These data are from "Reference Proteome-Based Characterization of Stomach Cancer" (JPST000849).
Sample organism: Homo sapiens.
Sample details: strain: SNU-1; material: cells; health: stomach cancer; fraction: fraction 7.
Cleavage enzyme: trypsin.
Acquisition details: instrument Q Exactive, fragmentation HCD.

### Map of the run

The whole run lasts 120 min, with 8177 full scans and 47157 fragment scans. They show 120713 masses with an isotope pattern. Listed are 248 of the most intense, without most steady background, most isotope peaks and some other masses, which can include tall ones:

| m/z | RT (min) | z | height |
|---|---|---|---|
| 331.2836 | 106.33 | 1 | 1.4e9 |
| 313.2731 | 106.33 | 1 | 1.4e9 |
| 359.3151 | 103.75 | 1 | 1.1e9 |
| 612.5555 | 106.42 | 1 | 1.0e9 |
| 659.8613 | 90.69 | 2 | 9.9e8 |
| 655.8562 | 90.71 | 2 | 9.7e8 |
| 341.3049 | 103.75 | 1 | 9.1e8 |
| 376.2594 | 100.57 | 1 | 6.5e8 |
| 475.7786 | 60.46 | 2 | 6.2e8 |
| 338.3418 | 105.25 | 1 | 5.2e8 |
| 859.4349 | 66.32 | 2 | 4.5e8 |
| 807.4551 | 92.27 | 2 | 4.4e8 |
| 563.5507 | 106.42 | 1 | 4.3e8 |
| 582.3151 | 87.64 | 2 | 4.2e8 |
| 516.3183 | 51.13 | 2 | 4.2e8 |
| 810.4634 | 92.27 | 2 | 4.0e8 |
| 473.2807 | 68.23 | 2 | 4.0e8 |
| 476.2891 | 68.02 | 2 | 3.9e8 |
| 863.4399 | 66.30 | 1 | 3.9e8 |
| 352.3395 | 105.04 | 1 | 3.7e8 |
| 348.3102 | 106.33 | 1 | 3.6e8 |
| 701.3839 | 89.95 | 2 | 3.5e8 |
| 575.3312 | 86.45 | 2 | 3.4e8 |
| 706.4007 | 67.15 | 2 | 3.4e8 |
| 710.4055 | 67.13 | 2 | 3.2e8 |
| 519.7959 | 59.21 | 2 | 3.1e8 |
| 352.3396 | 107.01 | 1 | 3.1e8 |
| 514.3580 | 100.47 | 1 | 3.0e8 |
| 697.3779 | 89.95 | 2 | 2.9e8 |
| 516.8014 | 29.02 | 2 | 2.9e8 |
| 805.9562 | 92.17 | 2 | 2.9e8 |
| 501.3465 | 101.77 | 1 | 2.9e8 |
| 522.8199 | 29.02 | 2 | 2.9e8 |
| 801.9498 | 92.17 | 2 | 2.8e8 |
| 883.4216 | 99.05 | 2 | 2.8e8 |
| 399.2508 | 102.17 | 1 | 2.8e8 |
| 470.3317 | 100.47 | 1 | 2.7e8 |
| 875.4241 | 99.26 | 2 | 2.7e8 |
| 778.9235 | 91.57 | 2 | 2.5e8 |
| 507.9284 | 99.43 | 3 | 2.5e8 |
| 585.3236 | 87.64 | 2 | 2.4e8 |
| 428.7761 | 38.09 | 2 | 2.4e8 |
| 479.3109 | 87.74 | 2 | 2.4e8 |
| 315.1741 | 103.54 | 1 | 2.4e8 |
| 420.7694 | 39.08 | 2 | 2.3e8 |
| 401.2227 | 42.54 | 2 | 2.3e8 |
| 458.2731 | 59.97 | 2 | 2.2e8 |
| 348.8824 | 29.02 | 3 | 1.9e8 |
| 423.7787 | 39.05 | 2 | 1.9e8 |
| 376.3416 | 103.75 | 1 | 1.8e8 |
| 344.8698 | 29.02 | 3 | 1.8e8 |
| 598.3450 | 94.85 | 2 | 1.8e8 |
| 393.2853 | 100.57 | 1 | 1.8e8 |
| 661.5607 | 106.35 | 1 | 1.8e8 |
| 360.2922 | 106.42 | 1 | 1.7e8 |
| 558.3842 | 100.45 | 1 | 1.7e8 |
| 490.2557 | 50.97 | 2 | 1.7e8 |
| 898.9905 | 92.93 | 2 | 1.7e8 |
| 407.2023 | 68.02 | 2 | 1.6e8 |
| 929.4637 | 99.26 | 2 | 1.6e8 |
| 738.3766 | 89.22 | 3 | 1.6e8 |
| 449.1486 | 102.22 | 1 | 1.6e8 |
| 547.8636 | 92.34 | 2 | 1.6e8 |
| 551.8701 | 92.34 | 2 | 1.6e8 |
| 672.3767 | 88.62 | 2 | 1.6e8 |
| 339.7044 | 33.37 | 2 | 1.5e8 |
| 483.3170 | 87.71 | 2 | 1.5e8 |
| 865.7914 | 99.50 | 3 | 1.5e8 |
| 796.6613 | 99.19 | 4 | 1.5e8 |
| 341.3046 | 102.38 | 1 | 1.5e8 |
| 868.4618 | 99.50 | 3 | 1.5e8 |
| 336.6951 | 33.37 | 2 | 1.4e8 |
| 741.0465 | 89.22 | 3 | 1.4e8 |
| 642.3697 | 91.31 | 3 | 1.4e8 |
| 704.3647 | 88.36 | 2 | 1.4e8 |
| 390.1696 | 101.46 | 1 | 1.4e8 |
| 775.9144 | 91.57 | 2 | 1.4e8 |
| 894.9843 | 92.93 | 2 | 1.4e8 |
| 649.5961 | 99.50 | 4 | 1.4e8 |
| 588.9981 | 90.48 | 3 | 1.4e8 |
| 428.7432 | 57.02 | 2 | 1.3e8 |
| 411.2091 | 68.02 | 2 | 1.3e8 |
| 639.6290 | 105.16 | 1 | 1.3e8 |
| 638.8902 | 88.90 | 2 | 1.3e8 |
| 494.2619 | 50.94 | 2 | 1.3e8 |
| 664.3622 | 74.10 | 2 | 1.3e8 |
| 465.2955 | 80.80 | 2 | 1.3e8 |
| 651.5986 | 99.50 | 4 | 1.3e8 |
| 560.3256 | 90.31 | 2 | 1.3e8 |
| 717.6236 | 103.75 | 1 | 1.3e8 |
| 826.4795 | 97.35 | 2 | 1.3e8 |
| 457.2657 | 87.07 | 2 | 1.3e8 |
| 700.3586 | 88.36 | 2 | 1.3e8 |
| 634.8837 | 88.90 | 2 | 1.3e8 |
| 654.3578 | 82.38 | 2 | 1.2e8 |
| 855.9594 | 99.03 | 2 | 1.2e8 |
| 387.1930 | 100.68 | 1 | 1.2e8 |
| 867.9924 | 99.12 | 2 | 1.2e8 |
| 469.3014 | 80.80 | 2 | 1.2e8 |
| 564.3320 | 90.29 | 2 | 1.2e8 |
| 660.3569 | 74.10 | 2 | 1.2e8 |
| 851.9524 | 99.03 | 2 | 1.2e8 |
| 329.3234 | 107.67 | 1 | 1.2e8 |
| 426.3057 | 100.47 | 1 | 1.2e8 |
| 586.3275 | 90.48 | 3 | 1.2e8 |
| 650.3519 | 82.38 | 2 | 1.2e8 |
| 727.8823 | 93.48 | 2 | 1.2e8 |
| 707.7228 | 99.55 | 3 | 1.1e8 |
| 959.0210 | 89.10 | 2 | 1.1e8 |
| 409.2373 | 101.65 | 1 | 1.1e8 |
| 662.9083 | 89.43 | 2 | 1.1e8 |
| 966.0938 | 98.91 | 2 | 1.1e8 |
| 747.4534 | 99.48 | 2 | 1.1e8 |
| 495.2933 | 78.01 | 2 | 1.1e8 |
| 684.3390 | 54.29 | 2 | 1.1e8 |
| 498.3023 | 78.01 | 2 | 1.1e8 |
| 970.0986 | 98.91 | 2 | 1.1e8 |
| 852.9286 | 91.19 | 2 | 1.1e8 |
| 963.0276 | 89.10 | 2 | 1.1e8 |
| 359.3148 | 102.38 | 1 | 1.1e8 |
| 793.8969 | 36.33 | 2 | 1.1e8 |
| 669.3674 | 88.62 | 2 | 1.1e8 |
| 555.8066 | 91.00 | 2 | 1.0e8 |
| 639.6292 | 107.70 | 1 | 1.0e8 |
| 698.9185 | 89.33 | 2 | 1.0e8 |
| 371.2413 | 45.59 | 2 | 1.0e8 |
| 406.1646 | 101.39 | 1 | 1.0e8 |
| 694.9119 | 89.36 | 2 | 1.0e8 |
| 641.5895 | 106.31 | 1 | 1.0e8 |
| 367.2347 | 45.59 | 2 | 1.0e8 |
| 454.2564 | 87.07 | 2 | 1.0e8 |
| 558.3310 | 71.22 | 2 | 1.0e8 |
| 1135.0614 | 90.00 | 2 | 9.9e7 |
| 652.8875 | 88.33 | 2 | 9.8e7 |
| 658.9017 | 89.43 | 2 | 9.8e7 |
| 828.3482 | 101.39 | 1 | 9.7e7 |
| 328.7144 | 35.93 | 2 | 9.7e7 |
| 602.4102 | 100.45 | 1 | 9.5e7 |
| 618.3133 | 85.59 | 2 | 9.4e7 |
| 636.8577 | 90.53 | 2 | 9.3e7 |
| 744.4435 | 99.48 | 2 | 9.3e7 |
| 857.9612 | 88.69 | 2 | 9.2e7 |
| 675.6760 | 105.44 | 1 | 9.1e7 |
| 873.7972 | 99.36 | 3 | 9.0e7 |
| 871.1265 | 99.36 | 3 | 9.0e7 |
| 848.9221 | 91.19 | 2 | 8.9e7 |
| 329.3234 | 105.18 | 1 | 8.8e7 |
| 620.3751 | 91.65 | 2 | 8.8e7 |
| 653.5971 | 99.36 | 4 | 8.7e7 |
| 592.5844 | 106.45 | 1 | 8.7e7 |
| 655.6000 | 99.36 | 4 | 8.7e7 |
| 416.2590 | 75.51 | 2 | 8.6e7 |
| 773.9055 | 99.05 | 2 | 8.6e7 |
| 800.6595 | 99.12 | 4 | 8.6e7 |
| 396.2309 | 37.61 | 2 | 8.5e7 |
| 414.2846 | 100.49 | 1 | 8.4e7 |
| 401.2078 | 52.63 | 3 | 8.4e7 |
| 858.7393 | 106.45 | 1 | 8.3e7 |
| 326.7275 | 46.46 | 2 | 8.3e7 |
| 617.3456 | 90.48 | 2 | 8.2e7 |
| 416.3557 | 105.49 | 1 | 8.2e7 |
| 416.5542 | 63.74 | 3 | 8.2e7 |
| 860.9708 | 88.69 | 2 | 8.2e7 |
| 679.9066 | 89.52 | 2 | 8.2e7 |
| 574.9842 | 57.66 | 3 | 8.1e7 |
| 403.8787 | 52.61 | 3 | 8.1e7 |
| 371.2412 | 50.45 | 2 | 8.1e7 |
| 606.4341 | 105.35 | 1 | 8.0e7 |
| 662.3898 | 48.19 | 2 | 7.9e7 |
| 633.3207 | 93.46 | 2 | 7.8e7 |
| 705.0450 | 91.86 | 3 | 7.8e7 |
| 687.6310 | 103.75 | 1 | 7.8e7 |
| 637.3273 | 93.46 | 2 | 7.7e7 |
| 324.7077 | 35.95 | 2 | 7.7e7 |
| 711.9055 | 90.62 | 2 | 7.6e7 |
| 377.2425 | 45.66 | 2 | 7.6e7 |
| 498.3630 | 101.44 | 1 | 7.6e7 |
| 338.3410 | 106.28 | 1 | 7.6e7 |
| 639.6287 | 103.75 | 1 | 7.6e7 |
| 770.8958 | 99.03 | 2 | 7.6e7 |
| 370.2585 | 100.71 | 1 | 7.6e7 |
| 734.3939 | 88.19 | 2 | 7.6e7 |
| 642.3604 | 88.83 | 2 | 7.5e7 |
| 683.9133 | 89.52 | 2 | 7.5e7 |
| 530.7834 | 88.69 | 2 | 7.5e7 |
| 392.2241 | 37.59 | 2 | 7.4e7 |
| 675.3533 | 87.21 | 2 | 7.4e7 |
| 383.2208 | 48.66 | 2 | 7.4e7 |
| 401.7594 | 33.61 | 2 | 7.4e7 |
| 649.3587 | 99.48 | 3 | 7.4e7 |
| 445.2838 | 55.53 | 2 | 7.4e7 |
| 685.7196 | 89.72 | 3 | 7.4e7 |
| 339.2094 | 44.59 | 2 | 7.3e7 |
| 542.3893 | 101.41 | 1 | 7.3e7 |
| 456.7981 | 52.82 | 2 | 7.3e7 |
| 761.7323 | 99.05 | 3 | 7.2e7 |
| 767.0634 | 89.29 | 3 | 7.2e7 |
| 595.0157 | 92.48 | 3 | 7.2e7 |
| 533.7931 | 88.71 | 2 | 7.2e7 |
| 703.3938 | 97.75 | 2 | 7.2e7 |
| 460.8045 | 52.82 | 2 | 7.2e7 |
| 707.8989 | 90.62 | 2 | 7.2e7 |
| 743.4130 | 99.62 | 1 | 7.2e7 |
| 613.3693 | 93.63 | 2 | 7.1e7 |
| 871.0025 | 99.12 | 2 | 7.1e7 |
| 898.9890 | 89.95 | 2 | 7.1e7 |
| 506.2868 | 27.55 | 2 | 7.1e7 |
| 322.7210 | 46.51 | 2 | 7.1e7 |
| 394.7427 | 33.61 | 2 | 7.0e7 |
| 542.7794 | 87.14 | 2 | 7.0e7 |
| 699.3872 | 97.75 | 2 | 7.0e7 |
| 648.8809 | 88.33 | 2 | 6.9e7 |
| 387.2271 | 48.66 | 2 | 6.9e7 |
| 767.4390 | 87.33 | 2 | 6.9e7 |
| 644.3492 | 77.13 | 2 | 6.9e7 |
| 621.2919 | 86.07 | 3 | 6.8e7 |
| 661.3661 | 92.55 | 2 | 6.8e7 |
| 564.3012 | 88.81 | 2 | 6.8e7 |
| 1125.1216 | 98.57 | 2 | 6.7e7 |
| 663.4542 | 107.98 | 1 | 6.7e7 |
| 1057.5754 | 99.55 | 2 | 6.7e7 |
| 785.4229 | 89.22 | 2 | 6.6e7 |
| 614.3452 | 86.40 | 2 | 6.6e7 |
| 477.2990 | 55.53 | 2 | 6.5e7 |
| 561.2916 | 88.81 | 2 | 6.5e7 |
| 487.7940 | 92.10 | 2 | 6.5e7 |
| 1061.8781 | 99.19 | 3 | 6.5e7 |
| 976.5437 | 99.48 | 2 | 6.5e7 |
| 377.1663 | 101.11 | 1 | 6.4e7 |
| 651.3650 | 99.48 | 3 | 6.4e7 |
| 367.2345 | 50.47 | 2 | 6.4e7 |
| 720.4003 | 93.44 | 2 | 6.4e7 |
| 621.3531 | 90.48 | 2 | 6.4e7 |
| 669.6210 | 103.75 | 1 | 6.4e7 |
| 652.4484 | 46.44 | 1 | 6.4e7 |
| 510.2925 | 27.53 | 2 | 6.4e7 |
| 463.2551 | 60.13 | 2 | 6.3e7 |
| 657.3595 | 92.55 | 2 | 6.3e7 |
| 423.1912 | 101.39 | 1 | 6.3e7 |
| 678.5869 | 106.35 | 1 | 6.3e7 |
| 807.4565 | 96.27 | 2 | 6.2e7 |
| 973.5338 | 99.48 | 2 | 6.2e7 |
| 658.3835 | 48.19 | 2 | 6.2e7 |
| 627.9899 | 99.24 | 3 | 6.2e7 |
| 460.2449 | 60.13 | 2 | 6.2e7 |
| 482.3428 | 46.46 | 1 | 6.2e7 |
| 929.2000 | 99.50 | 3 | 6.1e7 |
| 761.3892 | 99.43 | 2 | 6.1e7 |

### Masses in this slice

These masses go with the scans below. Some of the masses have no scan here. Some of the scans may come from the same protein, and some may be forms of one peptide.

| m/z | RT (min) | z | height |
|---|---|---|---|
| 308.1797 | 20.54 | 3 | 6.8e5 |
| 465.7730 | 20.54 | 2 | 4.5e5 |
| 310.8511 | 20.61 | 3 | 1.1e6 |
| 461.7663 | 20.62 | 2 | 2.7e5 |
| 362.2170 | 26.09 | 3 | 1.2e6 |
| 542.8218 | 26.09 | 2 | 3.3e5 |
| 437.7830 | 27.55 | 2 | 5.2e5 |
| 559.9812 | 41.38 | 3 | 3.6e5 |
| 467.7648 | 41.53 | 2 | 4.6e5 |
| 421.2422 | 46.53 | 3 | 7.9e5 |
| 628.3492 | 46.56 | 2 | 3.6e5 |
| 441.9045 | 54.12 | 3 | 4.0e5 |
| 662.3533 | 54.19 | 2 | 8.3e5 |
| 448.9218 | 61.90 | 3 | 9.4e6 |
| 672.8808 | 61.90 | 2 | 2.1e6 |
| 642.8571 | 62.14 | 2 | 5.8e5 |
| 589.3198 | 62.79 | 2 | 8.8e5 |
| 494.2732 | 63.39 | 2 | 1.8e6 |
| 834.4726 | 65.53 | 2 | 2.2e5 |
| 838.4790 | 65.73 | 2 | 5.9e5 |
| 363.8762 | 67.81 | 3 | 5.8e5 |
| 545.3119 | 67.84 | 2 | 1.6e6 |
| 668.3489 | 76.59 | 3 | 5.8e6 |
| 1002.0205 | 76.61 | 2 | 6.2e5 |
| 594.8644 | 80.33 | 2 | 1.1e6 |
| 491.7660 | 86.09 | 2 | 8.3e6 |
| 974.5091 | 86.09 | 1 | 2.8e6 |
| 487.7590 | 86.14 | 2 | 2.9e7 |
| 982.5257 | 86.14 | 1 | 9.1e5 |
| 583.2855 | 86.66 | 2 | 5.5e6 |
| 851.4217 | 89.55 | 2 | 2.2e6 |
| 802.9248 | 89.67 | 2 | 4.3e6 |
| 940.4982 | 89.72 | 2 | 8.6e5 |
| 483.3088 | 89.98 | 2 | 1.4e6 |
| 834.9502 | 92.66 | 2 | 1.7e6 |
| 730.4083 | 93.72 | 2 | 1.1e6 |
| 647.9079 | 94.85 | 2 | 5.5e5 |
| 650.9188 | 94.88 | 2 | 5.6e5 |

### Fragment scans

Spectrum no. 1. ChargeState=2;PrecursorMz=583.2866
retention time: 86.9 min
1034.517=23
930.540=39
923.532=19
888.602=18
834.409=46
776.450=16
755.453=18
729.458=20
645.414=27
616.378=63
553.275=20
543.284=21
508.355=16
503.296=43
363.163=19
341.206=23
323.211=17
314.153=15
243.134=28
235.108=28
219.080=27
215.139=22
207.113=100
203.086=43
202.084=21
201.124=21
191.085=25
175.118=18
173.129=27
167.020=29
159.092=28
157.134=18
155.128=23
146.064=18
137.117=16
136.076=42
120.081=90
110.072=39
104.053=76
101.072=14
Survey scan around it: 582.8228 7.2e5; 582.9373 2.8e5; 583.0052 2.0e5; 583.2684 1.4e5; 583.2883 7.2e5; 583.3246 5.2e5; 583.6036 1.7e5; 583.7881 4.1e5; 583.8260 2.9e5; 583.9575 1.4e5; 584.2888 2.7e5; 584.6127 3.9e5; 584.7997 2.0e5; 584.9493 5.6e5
Peak assignments: 155.128 y(1), 341.206 y(2), 543.284 y(4), 834.409 y(6), 1034.517 y(8), 219.080 b(2), 137.117 y(1)-H2O, 314.153 b(3)-H2O, 191.085 a(2), 101.072 immonium Q, 104.053 immonium M, 136.076 immonium Y, 159.092 immonium W
Peptide: MSIYQAMWK(+8.01) 99%

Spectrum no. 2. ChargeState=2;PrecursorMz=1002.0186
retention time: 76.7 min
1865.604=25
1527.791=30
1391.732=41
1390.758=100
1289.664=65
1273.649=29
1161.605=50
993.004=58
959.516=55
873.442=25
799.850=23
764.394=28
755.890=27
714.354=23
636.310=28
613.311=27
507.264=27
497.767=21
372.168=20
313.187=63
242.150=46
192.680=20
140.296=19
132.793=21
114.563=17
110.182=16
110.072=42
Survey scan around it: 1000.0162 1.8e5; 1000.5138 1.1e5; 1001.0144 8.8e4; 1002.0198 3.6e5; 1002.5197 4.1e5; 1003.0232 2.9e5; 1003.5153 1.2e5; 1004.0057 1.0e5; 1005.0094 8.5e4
Peak assignments: 507.264 y(3), 636.310 y(4), 959.516 y(7), 1161.605 y(9), 1289.664 y(10), 1390.758 y(11), 1527.791 y(12), 764.394 y(12)^2, 242.150 b(2), 313.187 b(3), 613.311 b(5), 714.354 b(6), 755.890 y(12)-NH3^2, 993.004 precursor-H2O^2, 372.168 int AYH, 110.072 immonium H
Peptide: LQAYHTQTTPLIEYYR(+6.02) 99%

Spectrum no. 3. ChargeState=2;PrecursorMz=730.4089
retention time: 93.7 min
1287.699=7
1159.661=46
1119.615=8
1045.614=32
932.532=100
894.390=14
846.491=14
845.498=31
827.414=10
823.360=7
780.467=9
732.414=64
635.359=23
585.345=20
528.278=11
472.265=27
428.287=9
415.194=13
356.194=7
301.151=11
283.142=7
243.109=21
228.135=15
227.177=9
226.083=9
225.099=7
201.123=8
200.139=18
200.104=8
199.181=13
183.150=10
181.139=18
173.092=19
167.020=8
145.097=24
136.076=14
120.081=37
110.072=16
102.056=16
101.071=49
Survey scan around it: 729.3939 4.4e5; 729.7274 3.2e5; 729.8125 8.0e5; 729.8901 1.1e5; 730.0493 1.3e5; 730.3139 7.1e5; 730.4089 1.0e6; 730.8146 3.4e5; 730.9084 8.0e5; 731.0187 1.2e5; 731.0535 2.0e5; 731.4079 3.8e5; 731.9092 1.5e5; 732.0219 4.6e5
Peak assignments: 181.139 y(1), 472.265 y(4), 585.345 y(5), 732.414 y(6), 845.498 y(7), 932.532 y(8), 1045.614 y(9), 1159.661 y(10), 173.092 b(2), 301.151 b(3), 415.194 b(4), 528.278 b(5), 635.359 y(11)-H2O^2, 283.142 b(3)-H2O, 145.097 a(2), 200.104 int AQ, 200.139 int NL-CO, 201.123 int LS, 228.135 int NL, 243.109 int QN, 356.194 int QNL, 101.071 immonium Q, 120.081 immonium F
Peptide: TAQNLSIFLGSFR(+6.02) 90%

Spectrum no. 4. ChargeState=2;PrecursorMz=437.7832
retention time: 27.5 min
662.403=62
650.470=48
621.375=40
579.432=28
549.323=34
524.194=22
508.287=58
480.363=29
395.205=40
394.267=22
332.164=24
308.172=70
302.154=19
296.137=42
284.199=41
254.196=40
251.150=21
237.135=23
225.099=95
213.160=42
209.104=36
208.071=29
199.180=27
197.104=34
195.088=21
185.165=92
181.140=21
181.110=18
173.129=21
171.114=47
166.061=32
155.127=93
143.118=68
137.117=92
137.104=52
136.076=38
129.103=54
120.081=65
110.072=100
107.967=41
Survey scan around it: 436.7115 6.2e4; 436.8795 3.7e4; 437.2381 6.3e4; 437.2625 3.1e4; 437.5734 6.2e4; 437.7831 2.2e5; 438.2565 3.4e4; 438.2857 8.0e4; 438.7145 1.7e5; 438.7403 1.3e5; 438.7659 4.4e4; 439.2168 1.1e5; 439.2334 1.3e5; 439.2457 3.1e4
Peak assignments: 155.127 y(1), 254.196 y(2), 480.363 y(4), 579.432 y(5), 650.470 y(6), 394.267 y(7)^2, 225.099 b(2), 296.137 b(3), 395.205 b(4), 508.287 b(5), 621.375 b(6), 137.117 y(1)-H2O, 197.104 a(2), 284.199 int AVL, 308.172 int HAV, 110.072 immonium H
Peptide: SHAVLLVK(+8.01) 99%

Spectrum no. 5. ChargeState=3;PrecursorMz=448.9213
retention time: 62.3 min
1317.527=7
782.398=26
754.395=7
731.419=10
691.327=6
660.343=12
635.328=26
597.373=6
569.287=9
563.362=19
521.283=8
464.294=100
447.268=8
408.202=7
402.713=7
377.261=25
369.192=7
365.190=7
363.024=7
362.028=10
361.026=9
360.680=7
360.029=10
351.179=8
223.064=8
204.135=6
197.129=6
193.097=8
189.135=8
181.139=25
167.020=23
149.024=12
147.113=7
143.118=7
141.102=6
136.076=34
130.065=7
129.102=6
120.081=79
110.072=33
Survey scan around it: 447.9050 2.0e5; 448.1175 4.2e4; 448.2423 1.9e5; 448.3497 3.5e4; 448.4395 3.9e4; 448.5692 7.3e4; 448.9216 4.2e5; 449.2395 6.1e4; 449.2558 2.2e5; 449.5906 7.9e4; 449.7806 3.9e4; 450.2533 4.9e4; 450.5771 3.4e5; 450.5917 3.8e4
Peak assignments: 181.139 y(1), 377.261 y(3), 189.135 y(3)^2, 464.294 y(4), 563.362 y(5), 351.179 b(3), 408.202 b(4), 521.283 b(5), 635.328 b(6), 782.398 b(7), 447.268 y(4)-NH3, 197.129 int PV, 110.072 immonium H, 120.081 immonium F
Peptide: NVHGINFVSPVR(+6.02) 99%

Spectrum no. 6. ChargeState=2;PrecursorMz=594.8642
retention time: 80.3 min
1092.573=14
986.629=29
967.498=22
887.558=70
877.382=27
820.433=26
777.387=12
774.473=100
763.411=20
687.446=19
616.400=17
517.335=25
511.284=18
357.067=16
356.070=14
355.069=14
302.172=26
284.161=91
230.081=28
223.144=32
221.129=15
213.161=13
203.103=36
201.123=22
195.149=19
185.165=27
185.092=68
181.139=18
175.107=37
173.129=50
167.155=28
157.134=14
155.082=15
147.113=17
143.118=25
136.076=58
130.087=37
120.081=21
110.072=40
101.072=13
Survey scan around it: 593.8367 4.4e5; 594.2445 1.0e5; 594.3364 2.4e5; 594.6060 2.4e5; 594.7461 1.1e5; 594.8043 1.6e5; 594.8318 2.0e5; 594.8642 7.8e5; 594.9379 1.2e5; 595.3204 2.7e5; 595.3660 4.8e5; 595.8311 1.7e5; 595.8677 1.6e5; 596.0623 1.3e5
Peak assignments: 147.113 y(1), 517.335 y(5), 616.400 y(6), 687.446 y(7), 774.473 y(8), 887.558 y(9), 986.629 y(10), 203.103 b(2), 302.172 b(3), 130.087 y(1)-NH3, 185.092 b(2)-H2O, 284.161 b(3)-H2O, 175.107 a(2), 173.129 int TV-CO, 185.165 int VI-CO, 201.123 int TV, 213.161 int VI
Peptide: TTVISAVGTIVK 99%

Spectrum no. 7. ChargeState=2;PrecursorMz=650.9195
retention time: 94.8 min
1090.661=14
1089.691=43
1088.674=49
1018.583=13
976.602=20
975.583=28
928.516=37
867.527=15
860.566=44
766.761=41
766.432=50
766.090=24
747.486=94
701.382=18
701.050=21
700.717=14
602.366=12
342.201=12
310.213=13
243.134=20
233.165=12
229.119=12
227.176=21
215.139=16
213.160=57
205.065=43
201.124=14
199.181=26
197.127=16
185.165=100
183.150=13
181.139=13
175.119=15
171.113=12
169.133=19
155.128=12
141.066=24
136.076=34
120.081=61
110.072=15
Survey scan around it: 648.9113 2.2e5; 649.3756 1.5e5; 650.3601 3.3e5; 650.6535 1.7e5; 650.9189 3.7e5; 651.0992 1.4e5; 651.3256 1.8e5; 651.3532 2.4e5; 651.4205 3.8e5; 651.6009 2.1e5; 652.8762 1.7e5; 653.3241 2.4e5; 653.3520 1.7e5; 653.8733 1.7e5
Peak assignments: 181.139 y(1), 747.486 y(7), 860.566 y(8), 975.583 y(9), 1088.674 y(10), 213.160 b(2), 185.165 a(2), 310.213 int PLV, 342.201 int ILD
Peptide: VILDLPLVIGSR(+6.02) 85%

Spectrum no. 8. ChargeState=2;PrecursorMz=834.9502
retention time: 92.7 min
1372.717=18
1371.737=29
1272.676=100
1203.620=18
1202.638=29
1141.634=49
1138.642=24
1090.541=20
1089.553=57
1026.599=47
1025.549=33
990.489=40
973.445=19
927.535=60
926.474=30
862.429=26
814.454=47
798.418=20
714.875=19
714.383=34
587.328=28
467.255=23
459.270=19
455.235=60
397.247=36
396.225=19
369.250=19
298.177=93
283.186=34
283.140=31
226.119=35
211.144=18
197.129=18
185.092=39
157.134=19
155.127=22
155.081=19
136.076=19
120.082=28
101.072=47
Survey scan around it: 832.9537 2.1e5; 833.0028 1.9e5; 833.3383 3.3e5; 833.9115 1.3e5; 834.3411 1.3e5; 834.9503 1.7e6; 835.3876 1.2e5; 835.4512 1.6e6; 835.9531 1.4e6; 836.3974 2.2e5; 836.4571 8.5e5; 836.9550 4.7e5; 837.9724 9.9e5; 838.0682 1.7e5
Peak assignments: 155.127 y(1), 283.186 y(3), 455.235 y(5), 862.429 y(8), 990.489 y(9), 1089.553 y(10), 1202.638 y(11), 714.383 y(13)^2, 973.445 y(9)-NH3, 1025.549 y(10)-CH4SO, 1138.642 y(11)-CH4SO, 157.134 a(2), 226.119 int AGP, 283.140 int GPQ, 396.225 int GPQL, 101.072 immonium Q, 120.082 immonium F
Peptide: LAGPQLVQM(+15.99)FIGDGAK(+8.01) 99%

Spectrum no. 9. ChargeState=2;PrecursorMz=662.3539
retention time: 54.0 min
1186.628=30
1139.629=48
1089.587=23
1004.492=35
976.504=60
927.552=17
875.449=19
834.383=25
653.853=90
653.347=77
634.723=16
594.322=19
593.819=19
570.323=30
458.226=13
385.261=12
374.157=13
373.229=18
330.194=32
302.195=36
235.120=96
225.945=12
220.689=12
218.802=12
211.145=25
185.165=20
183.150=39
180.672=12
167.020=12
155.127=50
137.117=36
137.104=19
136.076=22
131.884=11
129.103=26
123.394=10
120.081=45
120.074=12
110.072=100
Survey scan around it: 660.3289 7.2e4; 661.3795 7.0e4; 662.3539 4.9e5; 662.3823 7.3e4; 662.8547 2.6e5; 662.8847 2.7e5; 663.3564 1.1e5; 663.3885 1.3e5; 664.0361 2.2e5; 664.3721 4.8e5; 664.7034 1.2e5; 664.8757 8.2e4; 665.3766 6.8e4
Peak assignments: 155.127 y(1), 302.195 y(2), 373.229 y(3), 875.449 y(9), 976.504 y(10), 1089.587 y(11), 1186.628 y(12), 593.819 y(12)^2, 235.120 b(2), 137.117 y(1)-H2O, 330.194 b(3)-H2O, 834.383 b(9)-H2O, 1004.492 b(11)-H2O, 653.347 precursor-H2O^2, 183.150 int PL-CO, 211.145 int PL, 110.072 immonium H, 120.081 immonium F, 594.322 y(12)^2+i, 653.853 precursor-H2O^2+i
Peptide: HPLTGGGMTVAFK(+8.01) 99%

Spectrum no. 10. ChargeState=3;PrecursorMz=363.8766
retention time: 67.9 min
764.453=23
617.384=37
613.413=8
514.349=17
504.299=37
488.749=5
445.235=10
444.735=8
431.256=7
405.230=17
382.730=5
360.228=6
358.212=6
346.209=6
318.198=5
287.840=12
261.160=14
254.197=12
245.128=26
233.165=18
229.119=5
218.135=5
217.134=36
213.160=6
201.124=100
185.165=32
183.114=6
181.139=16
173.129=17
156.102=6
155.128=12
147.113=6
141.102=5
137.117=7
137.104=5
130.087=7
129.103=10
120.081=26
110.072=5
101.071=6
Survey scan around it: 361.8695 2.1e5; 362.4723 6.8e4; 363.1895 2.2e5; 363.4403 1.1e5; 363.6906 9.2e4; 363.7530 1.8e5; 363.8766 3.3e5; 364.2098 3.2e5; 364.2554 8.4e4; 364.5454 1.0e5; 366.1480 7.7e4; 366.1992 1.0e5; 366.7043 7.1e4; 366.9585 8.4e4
Peak assignments: 181.139 y(1), 318.198 y(2), 405.230 y(3), 504.299 y(4), 617.384 y(5), 764.453 y(6), 382.730 y(6)^2, 431.256 y(7)^2, 287.840 y(7)^3, 229.119 b(2), 201.124 a(2), 185.165 int IV-CO, 213.160 int IV, 217.134 int PF-CO, 233.165 int FI-CO, 245.128 int PF, 261.160 int FI, 358.212 int LPF, 360.228 int FIV, 110.072 immonium H, 120.081 immonium F, 218.135 int PF-CO+i
Peptide: DLPFIVSHR(+6.02) 99%

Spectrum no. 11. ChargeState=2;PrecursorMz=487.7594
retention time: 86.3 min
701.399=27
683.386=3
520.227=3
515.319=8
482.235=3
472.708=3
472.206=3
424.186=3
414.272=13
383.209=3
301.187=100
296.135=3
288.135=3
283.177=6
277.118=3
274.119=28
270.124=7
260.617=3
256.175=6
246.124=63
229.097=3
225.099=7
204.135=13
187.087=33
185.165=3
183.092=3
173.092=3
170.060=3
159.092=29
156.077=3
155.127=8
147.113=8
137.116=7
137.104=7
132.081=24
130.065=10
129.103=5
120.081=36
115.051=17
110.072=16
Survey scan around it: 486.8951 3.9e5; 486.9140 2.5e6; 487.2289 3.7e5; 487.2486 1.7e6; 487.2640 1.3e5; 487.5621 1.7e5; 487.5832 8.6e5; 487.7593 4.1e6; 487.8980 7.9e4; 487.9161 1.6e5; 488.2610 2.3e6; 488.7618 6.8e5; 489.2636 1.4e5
Peak assignments: 147.113 y(1), 204.135 y(2), 301.187 y(3), 414.272 y(4), 515.319 y(5), 701.399 y(6), 274.119 b(2), 129.103 y(1)-H2O, 283.177 y(3)-H2O, 683.386 y(6)-H2O, 246.124 a(2), 270.124 int WT-H2O, 288.135 int WT, 159.092 immonium W
Peptide: SWWTLPGK 99%

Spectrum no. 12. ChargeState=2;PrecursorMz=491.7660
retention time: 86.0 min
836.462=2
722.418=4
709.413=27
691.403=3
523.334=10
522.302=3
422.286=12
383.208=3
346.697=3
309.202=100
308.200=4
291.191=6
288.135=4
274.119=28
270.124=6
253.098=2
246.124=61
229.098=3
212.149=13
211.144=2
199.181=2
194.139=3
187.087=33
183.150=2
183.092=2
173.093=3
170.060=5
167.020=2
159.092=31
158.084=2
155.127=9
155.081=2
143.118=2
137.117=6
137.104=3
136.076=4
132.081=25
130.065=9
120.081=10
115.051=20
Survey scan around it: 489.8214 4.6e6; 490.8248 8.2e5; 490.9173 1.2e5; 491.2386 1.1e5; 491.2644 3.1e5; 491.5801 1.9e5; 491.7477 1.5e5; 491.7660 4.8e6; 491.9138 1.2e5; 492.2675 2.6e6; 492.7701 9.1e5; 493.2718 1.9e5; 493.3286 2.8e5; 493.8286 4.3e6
Relative to scan 11, this peptide measures about 8.01 Da heavier. Shared peaks include that scan's b(2). Moved by the same mass: scan 11's y(1) to 155.127, y(2) to 212.149, y(3) to 309.202, y(4) to 422.286, y(5) to 523.334.
Peak assignments: 155.127 y(1), 212.149 y(2), 309.202 y(3), 422.286 y(4), 523.334 y(5), 709.413 y(6), 274.119 b(2), 137.117 y(1)-H2O, 194.139 y(2)-H2O, 291.191 y(3)-H2O, 691.403 y(6)-H2O, 346.697 y(6)-NH3^2, 246.124 a(2), 155.081 int PG, 183.150 int LP-CO, 211.144 int LP, 270.124 int WT-H2O, 288.135 int WT, 159.092 immonium W
Peptide: SWWTLPGK(+8.01) 99%

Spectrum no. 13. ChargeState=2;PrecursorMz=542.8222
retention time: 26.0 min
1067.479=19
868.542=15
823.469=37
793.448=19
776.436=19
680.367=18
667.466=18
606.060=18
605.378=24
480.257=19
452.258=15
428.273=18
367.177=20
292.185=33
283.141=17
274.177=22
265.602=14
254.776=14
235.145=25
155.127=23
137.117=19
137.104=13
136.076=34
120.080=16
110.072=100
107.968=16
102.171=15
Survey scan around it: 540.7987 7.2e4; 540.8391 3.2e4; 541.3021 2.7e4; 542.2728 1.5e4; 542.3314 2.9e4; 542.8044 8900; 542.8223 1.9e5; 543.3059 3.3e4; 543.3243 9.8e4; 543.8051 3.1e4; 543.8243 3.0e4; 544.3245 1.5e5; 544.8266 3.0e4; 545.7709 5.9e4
Peak assignments: 155.127 y(1), 292.185 y(2), 605.378 y(5), 428.273 y(7)^2, 367.177 b(4), 480.257 b(5), 680.367 b(7), 793.448 b(8), 137.117 y(1)-H2O, 274.177 y(2)-H2O, 452.258 a(5), 110.072 immonium H
Peptide: AASHLLSIHK(+8.01) 99%

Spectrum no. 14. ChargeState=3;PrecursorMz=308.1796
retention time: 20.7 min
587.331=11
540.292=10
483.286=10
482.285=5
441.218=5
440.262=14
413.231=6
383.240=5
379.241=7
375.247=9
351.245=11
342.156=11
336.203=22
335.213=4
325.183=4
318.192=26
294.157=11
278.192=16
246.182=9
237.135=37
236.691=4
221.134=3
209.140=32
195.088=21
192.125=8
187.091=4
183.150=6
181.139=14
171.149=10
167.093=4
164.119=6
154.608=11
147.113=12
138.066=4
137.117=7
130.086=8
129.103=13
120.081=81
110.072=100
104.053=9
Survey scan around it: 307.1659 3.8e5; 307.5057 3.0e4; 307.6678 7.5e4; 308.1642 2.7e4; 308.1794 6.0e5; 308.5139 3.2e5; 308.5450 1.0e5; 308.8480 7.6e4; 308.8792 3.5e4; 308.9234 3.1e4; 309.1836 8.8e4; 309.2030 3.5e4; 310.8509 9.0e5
Peak assignments: 147.113 y(1), 246.182 y(2), 383.240 y(3), 192.125 y(3)^2, 440.262 y(4), 587.331 y(5), 237.135 b(2), 336.203 b(3), 540.292 b(5), 129.103 y(1)-H2O, 130.086 y(1)-NH3, 318.192 b(3)-H2O, 209.140 a(2), 167.093 int GH-CO, 195.088 int GH, 294.157 int GHV, 342.156 int FGH, 110.072 immonium H, 120.081 immonium F
Peptide: HVVFGHVK 99%

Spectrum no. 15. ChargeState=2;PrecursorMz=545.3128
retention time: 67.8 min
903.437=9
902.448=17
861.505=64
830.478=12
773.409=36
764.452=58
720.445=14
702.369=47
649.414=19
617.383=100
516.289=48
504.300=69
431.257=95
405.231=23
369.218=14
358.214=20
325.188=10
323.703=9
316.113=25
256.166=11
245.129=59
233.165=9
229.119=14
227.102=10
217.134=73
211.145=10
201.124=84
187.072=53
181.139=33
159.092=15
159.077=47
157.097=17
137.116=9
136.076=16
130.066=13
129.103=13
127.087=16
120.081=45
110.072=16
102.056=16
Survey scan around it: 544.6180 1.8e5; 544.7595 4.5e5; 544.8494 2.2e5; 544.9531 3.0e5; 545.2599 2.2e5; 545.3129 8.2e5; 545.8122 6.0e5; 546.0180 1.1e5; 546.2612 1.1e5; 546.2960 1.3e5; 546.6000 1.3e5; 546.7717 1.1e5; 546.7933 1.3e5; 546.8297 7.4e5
The same neutral mass as scan 10, in a different charge state and at about the same time. Shared peaks include scan 10's b(2), y(1), y(3), y(4), y(5), y(6) and y(7)^2.
Peak assignments: 181.139 y(1), 405.231 y(3), 504.300 y(4), 617.383 y(5), 764.452 y(6), 861.505 y(7), 431.257 y(7)^2, 229.119 b(2), 201.124 a(2), 211.145 int LP, 217.134 int PF-CO, 245.129 int PF, 358.214 int LPF, 110.072 immonium H, 120.081 immonium F
Peptide: DLPFIVSHR(+6.02) 99%

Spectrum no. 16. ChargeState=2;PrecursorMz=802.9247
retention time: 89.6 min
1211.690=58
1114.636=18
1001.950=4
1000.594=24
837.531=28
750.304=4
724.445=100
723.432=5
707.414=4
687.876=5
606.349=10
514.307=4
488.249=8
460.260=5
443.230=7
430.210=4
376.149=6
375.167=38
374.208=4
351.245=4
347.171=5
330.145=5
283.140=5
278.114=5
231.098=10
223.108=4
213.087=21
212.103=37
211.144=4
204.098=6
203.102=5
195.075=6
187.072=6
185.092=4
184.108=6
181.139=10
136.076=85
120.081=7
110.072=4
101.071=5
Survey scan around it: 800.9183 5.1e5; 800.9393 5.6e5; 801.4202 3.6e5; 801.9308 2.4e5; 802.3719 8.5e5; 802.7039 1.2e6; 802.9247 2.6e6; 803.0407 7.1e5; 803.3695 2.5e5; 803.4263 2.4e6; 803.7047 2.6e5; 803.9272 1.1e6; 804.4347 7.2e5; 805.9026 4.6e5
Peak assignments: 181.139 y(1), 351.245 y(3), 514.307 y(4), 724.445 y(6), 837.531 y(7), 1000.594 y(8), 1114.636 y(9), 1211.690 y(10), 606.349 y(10)^2, 687.876 y(11)^2, 231.098 b(2), 707.414 y(6)-NH3, 213.087 b(2)-H2O, 376.149 b(3)-H2O, 750.304 b(6)-H2O, 203.102 a(2), 184.108 int PN-CO, 211.144 int LP, 212.103 int PN, 278.114 int NY, 374.208 int YLP, 375.167 int YPN, 488.249 int PNYL, 136.076 immonium Y
Peptide: ETYPNYLPLYVAR(+6.02) 99%

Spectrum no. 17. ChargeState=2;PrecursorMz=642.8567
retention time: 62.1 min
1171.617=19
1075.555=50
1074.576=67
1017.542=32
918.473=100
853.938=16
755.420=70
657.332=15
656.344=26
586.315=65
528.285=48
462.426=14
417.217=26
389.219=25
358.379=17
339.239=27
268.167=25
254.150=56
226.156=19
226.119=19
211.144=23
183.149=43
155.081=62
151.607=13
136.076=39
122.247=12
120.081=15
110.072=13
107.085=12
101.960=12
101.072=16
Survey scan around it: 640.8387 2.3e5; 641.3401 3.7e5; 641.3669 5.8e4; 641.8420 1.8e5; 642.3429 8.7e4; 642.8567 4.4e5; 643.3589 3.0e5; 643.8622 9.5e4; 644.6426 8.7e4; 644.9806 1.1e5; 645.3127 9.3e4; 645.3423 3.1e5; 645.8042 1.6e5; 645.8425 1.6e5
Peak assignments: 528.285 y(4), 656.344 y(5), 755.420 y(6), 918.473 y(7), 1017.542 y(8), 1074.576 y(9), 1171.617 y(10), 586.315 y(10)^2, 211.144 b(2), 268.167 b(3), 183.149 a(2), 155.081 int PG, 226.119 int QP, 254.150 int PGV, 101.072 immonium Q, 136.076 immonium Y
Peptide: LPGVYVQPSYR(+6.02) 99%

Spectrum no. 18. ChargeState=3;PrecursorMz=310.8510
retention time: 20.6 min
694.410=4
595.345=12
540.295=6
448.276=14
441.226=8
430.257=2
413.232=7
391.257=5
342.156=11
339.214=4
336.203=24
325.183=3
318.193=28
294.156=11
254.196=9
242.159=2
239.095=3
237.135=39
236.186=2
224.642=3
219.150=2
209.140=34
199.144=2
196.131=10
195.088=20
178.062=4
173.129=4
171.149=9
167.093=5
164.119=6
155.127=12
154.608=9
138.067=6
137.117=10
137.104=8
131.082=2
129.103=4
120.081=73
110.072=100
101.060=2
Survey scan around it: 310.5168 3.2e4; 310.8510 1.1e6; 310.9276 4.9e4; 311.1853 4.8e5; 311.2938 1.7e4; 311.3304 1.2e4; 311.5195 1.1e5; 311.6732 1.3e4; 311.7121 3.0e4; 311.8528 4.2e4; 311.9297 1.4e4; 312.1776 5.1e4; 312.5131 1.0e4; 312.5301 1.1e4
Against scan 14, the neutral mass is about 8.01 Da heavier. Recurring here: that scan's b(2), b(3) and b(5). Moved by the same mass, divided by the ion's charge: scan 14's y(1) to 155.127, y(2) to 254.196, y(3) to 391.257, y(3)^2 to 196.131, y(4) to 448.276.
Peak assignments: 155.127 y(1), 254.196 y(2), 391.257 y(3), 196.131 y(3)^2, 448.276 y(4), 224.642 y(4)^2, 595.345 y(5), 694.410 y(6), 237.135 b(2), 336.203 b(3), 540.295 b(5), 137.117 y(1)-H2O, 236.186 y(2)-H2O, 318.193 b(3)-H2O, 209.140 a(2), 167.093 int GH-CO, 171.149 int VV-CO, 195.088 int GH, 199.144 int VV, 294.156 int GHV, 342.156 int FGH, 441.226 int VFGH, 110.072 immonium H, 120.081 immonium F
Peptide: HVVFGHVK(+8.01) 99%

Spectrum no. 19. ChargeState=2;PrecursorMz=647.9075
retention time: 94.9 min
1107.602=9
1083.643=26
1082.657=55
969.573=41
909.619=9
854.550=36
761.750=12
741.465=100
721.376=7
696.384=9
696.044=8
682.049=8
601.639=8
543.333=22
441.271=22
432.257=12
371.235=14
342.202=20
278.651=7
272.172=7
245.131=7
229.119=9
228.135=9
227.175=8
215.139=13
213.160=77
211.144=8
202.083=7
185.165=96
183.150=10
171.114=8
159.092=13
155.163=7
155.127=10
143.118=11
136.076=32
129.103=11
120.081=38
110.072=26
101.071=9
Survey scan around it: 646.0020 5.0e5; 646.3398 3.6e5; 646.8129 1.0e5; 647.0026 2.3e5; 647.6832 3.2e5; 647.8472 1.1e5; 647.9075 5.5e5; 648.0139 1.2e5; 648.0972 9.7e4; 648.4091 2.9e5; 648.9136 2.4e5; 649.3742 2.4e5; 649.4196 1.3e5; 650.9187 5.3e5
Against scan 7, this peptide measures about 6.02 Da lighter. The peaks in common include scan 7's b(2). Moved by the same mass: that scan's y(7) to 741.465, y(8) to 854.550, y(9) to 969.573, y(10) to 1082.657.
Peak assignments: 432.257 y(4), 741.465 y(7), 371.235 y(7)^2, 854.550 y(8), 969.573 y(9), 1082.657 y(10), 213.160 b(2), 441.271 b(4), 185.165 a(2), 143.118 int IG-CO, 171.114 int IG, 183.150 int LP-CO, 211.144 int LP, 227.175 int IL, 229.119 int LD, 342.202 int ILD
Peptide: VILDLPLVIGSR 90%

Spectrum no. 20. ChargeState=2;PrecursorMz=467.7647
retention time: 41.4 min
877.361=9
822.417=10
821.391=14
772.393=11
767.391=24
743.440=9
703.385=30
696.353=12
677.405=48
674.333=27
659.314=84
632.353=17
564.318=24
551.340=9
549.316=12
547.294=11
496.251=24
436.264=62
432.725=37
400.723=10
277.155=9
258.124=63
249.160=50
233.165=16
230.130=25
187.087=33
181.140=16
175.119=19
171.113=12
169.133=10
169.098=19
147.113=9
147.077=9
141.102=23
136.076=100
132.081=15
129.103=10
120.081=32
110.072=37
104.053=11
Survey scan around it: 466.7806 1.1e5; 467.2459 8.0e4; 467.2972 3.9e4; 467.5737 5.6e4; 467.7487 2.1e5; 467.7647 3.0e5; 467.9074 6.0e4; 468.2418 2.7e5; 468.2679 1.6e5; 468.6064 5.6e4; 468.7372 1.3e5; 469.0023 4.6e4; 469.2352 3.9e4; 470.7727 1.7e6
Peak assignments: 181.140 y(1), 436.264 y(4), 564.318 y(5), 677.405 y(6), 258.124 b(2), 547.294 y(5)-NH3, 230.130 a(2)
Peptide: AWLQPTGR(+6.02) 99%

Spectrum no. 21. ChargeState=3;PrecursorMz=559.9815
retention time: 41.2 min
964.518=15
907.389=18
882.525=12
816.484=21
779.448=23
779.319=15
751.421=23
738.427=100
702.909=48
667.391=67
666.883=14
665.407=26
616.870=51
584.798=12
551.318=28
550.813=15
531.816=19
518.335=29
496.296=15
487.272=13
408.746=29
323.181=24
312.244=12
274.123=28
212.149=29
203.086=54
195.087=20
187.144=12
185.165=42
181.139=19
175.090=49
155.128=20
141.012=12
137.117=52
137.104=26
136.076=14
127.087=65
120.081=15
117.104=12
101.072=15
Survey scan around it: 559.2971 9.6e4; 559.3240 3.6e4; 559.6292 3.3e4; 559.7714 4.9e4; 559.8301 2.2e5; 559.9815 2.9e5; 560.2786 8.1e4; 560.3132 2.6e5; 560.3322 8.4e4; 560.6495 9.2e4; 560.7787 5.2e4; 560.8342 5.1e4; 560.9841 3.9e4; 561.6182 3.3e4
Peak assignments: 181.139 y(1), 496.296 y(9)^2, 531.816 y(10)^2, 616.870 y(12)^2, 667.391 y(13)^2, 702.909 y(14)^2, 738.427 y(15)^2, 203.086 b(2), 274.123 b(3), 816.484 y(7)-NH3, 408.746 y(7)-NH3^2, 551.318 y(11)-H2O^2, 175.090 a(2), 101.072 immonium Q
Peptide: AMAATLGAGTPPR(+6.02)PQAR(+6.02) 90%

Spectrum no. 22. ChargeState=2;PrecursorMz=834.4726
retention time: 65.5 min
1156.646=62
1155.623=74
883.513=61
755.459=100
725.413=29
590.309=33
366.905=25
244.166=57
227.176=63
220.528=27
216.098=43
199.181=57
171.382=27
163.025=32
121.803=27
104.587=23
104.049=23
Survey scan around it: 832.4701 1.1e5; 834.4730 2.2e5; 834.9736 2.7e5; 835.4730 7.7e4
Peak assignments: 244.166 y(2), 755.459 y(7), 883.513 y(9), 1155.623 y(12), 227.176 b(2), 199.181 a(2)
Peptide: LLASQGSQGAPLLSTPK 90%

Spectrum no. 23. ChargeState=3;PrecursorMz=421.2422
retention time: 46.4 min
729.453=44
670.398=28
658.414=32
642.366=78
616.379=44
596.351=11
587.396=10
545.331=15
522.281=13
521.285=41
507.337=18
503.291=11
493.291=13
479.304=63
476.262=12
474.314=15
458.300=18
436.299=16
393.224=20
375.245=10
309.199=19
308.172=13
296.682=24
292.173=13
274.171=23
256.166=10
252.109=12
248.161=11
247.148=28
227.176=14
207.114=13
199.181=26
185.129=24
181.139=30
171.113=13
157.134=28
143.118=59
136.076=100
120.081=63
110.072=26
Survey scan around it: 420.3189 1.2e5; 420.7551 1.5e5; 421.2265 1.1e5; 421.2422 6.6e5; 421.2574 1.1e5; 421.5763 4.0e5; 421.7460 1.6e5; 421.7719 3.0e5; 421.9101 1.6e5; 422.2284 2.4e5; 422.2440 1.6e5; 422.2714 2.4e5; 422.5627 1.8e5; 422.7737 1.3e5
Peak assignments: 181.139 y(1), 309.199 y(2), 479.304 y(4), 642.366 y(5), 171.113 b(2), 308.172 b(3), 521.285 b(5), 292.173 y(2)-NH3, 143.118 a(2), 493.291 a(5), 252.109 int HN, 110.072 immonium H, 136.076 immonium Y
Peptide: GLHNVVYGIQR(+6.02) 99%

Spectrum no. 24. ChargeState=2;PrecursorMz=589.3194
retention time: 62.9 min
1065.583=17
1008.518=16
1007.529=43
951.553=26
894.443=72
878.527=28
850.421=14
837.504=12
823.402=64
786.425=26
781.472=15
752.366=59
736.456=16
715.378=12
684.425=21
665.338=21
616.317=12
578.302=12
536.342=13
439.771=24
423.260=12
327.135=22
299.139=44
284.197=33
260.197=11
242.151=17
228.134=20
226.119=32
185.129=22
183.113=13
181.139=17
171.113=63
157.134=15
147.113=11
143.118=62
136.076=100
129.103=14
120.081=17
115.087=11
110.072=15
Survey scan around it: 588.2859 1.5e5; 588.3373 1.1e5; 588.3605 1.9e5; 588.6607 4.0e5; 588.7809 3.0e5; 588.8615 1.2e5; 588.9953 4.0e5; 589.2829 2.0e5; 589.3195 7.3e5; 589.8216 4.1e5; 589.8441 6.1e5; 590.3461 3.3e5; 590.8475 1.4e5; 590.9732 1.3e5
Peak assignments: 181.139 y(1), 578.302 y(4), 665.338 y(5), 752.366 y(6), 823.402 y(7), 894.443 y(8), 1007.529 y(9), 171.113 b(2), 284.197 b(3), 850.421 b(9), 143.118 a(2), 157.134 int LA-CO, 185.129 int LA, 120.081 immonium F, 136.076 immonium Y
Peptide: AVLAASSSYFR(+6.02) 99%

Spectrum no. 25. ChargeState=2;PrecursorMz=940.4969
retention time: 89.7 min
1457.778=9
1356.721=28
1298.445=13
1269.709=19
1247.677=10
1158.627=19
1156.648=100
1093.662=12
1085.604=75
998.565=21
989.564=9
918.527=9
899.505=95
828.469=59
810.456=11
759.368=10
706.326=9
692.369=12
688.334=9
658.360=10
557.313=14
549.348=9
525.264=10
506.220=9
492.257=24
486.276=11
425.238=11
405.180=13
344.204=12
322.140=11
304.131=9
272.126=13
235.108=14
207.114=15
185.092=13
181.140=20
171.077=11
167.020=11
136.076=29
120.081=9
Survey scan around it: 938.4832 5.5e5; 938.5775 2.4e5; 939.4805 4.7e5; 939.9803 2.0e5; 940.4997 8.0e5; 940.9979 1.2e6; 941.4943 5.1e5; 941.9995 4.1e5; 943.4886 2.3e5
Peak assignments: 181.140 y(1), 344.204 y(2), 486.276 y(4), 557.313 y(5), 658.360 y(6), 828.469 y(8), 899.505 y(9), 998.565 y(10), 1085.604 y(11), 1156.648 y(12), 1269.709 y(13), 235.108 b(2), 322.140 b(3), 810.456 y(8)-H2O, 304.131 b(3)-H2O, 405.180 b(4)-H2O, 506.220 b(5)-H2O, 207.114 a(2), 136.076 immonium Y
Peptide: AYSTTSIASVAGLTAAAYR(+6.02) 99%

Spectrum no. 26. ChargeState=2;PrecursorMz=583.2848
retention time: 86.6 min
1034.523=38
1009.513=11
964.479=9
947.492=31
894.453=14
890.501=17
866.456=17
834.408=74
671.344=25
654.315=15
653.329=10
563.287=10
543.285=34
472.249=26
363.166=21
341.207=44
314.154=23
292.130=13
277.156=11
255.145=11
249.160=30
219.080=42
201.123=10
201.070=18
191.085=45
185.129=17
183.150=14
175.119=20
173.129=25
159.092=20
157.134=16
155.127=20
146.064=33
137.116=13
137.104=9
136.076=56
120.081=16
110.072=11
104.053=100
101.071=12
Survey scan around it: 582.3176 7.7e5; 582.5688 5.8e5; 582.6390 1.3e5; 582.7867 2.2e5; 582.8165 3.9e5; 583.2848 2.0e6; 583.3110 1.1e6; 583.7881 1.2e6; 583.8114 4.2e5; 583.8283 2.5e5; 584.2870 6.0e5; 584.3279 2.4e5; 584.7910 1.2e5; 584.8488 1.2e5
Same precursor as scan 1 and at about the same time. Recurring here: scan 1's b(2), y(1), y(2), y(4), y(6) and y(8).
Peak assignments: 155.127 y(1), 341.207 y(2), 472.249 y(3), 543.285 y(4), 671.344 y(5), 834.408 y(6), 947.492 y(7), 1034.523 y(8), 219.080 b(2), 137.116 y(1)-H2O, 654.315 y(5)-NH3, 201.070 b(2)-H2O, 314.154 b(3)-H2O, 191.085 a(2), 173.129 int SI-CO, 201.123 int SI, 249.160 int IY-CO, 277.156 int IY, 292.130 int YQ, 363.166 int YQA, 101.071 immonium Q, 104.053 immonium M, 136.076 immonium Y, 159.092 immonium W
Peptide: MSIYQAMWK(+8.01) 99%

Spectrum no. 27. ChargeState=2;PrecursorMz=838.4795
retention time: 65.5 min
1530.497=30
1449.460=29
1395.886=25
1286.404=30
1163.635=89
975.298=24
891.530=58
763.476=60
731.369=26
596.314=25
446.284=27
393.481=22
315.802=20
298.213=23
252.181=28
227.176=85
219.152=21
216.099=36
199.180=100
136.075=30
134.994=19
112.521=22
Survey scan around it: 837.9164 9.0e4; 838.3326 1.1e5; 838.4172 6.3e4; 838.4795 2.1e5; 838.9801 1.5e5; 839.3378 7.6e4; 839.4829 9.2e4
Against scan 22, the neutral mass is about 8.01 Da heavier. Recurring here: scan 22's b(2). Shifted by that mass: scan 22's y(2) to 252.181, y(7) to 763.476, y(9) to 891.530, y(12) to 1163.635.
Peak assignments: 252.181 y(2), 763.476 y(7), 891.530 y(9), 1163.635 y(12), 227.176 b(2), 298.213 b(3), 199.180 a(2), 216.099 int SQ
Peptide: LLASQGSQGAPLLSTPK(+8.01) 90%

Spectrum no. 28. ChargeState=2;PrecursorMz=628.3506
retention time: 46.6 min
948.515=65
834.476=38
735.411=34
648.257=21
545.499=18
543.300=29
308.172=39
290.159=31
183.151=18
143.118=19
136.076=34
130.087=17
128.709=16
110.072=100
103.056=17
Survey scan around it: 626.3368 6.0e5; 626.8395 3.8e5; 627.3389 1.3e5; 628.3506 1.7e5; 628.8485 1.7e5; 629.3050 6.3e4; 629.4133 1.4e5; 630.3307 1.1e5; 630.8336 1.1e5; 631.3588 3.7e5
Peak assignments: 735.411 y(6), 834.476 y(7), 948.515 y(8), 543.300 y(9)^2, 308.172 b(3), 290.159 b(3)-H2O, 143.118 a(2), 110.072 immonium H, 136.076 immonium Y
Peptide: GLHNVVYGIQR 90%

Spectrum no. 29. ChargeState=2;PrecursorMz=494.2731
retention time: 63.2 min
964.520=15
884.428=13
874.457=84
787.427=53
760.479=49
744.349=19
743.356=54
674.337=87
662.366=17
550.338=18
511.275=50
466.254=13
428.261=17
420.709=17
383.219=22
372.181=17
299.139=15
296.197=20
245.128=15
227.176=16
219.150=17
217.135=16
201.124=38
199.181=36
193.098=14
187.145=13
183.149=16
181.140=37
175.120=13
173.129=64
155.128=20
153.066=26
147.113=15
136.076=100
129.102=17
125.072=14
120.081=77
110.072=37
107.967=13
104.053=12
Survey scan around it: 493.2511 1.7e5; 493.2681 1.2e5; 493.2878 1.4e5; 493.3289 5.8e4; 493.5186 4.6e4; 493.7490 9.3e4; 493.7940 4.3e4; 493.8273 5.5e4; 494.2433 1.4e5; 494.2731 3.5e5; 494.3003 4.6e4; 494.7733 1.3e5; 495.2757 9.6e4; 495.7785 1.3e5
Peak assignments: 181.140 y(1), 383.219 y(3), 511.275 y(4), 674.337 y(5), 787.427 y(6), 874.457 y(7), 201.124 b(2), 296.197 b(3)-H2O, 173.129 a(2), 104.053 immonium M, 136.076 immonium Y
Peptide: LSLYQAMR(+6.02) 99%

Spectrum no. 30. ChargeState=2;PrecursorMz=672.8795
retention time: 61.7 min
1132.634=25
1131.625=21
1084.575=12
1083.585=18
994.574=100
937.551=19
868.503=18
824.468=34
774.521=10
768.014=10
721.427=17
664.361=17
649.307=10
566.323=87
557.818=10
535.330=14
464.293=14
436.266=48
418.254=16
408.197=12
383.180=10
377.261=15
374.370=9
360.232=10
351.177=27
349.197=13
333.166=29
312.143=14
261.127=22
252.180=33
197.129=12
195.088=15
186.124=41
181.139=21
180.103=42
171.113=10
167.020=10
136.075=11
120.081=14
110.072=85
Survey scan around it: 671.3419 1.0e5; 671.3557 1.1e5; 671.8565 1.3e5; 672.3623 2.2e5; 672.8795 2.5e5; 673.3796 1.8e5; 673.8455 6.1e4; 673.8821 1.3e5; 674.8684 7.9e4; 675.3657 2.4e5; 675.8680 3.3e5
The same neutral mass as scan 5, at another charge. The peaks in common include scan 5's b(3), b(4), y(1), y(3) and y(4).
Peak assignments: 181.139 y(1), 377.261 y(3), 464.293 y(4), 824.468 y(7), 937.551 y(8), 994.574 y(9), 1131.625 y(10), 566.323 y(10)^2, 351.177 b(3), 408.197 b(4), 360.232 y(3)-NH3, 557.818 y(10)-NH3^2, 333.166 b(3)-H2O, 186.124 a(2), 664.361 precursor-NH3^2, 171.113 int GI, 195.088 int HG, 197.129 int PV, 110.072 immonium H, 120.081 immonium F, 1132.634 y(10)+i
Peptide: NVHGINFVSPVR(+6.02) 99%

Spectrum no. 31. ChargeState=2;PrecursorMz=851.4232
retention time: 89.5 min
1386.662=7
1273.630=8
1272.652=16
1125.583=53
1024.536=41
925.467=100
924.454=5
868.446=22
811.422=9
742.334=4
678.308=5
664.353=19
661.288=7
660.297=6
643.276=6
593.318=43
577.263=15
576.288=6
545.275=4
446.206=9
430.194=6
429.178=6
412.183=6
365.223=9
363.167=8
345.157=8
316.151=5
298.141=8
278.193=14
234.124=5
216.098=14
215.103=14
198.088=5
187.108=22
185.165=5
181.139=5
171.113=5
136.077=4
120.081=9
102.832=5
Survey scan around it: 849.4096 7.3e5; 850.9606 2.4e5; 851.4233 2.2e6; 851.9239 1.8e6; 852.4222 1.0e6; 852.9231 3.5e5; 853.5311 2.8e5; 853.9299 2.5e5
Peak assignments: 181.139 y(1), 278.193 y(2), 365.223 y(3), 593.318 y(5), 664.353 y(6), 811.422 y(7), 868.446 y(8), 925.467 y(9), 1024.536 y(10), 1125.583 y(11), 1272.652 y(12), 215.103 b(2), 316.151 b(3), 430.194 b(4), 577.263 b(5), 678.308 b(6), 576.288 y(5)-NH3, 298.141 b(3)-H2O, 412.183 b(4)-H2O, 660.297 b(6)-H2O, 661.288 b(6)-NH3, 187.108 a(2), 198.088 int TN-H2O, 216.098 int TN, 345.157 int TNF-H2O, 363.167 int TNF, 120.081 immonium F
Peptide: DVTNFTVGGFAPMSPR(+6.02) 99%

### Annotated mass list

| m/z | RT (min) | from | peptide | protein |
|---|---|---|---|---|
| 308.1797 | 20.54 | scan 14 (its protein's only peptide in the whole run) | HVVFGHVK | PPIF (rests on one peptide) |
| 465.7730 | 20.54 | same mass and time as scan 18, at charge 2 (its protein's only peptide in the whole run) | HVVFGHVK(+8.01) | PPIF (rests on one peptide) |
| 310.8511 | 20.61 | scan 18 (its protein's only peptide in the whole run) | HVVFGHVK(+8.01) | PPIF (rests on one peptide) |
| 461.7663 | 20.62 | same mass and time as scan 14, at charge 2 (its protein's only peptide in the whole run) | HVVFGHVK | PPIF (rests on one peptide) |
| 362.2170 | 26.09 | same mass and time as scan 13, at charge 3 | AASHLLSIHK(+8.01) | GEMIN5 |
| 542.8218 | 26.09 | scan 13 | AASHLLSIHK(+8.01) | GEMIN5 |
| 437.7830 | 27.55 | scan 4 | SHAVLLVK(+8.01) | KIF22 |
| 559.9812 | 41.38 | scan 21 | AMAATLGAGTPPR(+6.02)PQAR(+6.02) | EPPK1 |
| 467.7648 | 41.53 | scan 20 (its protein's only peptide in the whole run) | AWLQPTGR(+6.02) | CARS2 (rests on one peptide) |
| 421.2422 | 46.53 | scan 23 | GLHNVVYGIQR(+6.02) | CNOT1 |
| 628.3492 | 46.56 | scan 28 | GLHNVVYGIQR | CNOT1 |
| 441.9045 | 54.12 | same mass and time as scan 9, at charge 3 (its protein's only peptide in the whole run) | HPLTGGGMTVAFK(+8.01) | SQLE (rests on one peptide) |
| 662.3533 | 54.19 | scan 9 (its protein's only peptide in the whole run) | HPLTGGGMTVAFK(+8.01) | SQLE (rests on one peptide) |
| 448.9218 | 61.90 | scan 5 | NVHGINFVSPVR(+6.02) | CTSC |
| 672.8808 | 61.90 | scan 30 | NVHGINFVSPVR(+6.02) | CTSC |
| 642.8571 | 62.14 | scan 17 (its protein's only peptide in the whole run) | LPGVYVQPSYR(+6.02) | AKTIP (rests on one peptide) |
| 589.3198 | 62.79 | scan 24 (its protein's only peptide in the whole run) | AVLAASSSYFR(+6.02) | NACC1 (rests on one peptide) |
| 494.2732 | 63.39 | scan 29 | LSLYQAMR(+6.02) | EPPK1 |
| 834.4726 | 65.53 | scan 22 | LLASQGSQGAPLLSTPK | KIF22 |
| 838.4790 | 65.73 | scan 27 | LLASQGSQGAPLLSTPK(+8.01) | KIF22 |
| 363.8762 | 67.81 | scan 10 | DLPFIVSHR(+6.02) | TPP2 |
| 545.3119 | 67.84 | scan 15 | DLPFIVSHR(+6.02) | TPP2 |
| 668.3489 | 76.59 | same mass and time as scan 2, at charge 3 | LQAYHTQTTPLIEYYR(+6.02) | AK2 |
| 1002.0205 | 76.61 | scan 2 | LQAYHTQTTPLIEYYR(+6.02) | AK2 |
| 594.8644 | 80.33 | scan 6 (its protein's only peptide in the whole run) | TTVISAVGTIVK | SAP30BP (rests on one peptide) |
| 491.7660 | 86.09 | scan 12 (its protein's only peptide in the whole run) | SWWTLPGK(+8.01) | EMP3 (rests on one peptide) |
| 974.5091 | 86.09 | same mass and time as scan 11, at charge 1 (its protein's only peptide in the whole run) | SWWTLPGK | EMP3 (rests on one peptide) |
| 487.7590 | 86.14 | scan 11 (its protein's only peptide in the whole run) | SWWTLPGK | EMP3 (rests on one peptide) |
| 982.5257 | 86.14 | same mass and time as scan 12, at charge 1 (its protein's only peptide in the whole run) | SWWTLPGK(+8.01) | EMP3 (rests on one peptide) |
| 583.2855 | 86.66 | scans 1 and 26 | MSIYQAMWK(+8.01) | EPPK1 |
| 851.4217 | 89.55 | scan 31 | DVTNFTVGGFAPMSPR(+6.02) | SUPT5H |
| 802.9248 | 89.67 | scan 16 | ETYPNYLPLYVAR(+6.02) | TPP2 |
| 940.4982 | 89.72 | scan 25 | AYSTTSIASVAGLTAAAYR(+6.02) | NDUFA11 |
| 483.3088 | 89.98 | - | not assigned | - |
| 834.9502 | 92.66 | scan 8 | LAGPQLVQM(+15.99)FIGDGAK(+8.01) | PSMC3 |
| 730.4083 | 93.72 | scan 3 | TAQNLSIFLGSFR(+6.02) | DIAPH1 |
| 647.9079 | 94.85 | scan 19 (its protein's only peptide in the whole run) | VILDLPLVIGSR | TXNIP (rests on one peptide) |
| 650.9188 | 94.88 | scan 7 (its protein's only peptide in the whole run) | VILDLPLVIGSR(+6.02) | TXNIP (rests on one peptide) |

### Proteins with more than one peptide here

- Scans 1, 21, 26 and 29: 3 peptides of Epiplakin (EPPK1, P58107). These scans cover residues 25-41, 944-951 and 2243-2251 of its 5088 residues.
- Scans 4, 22 and 27: 2 peptides of Kinesin-like protein KIF22 (KIF22, Q14807). These scans cover residues 246-253 and 449-465 of its 665 residues.
- Scans 10, 15 and 16: 2 peptides of Tripeptidyl-peptidase 2 (TPP2, P29144). These scans cover residues 905-913 and 1047-1059 of its 1249 residues.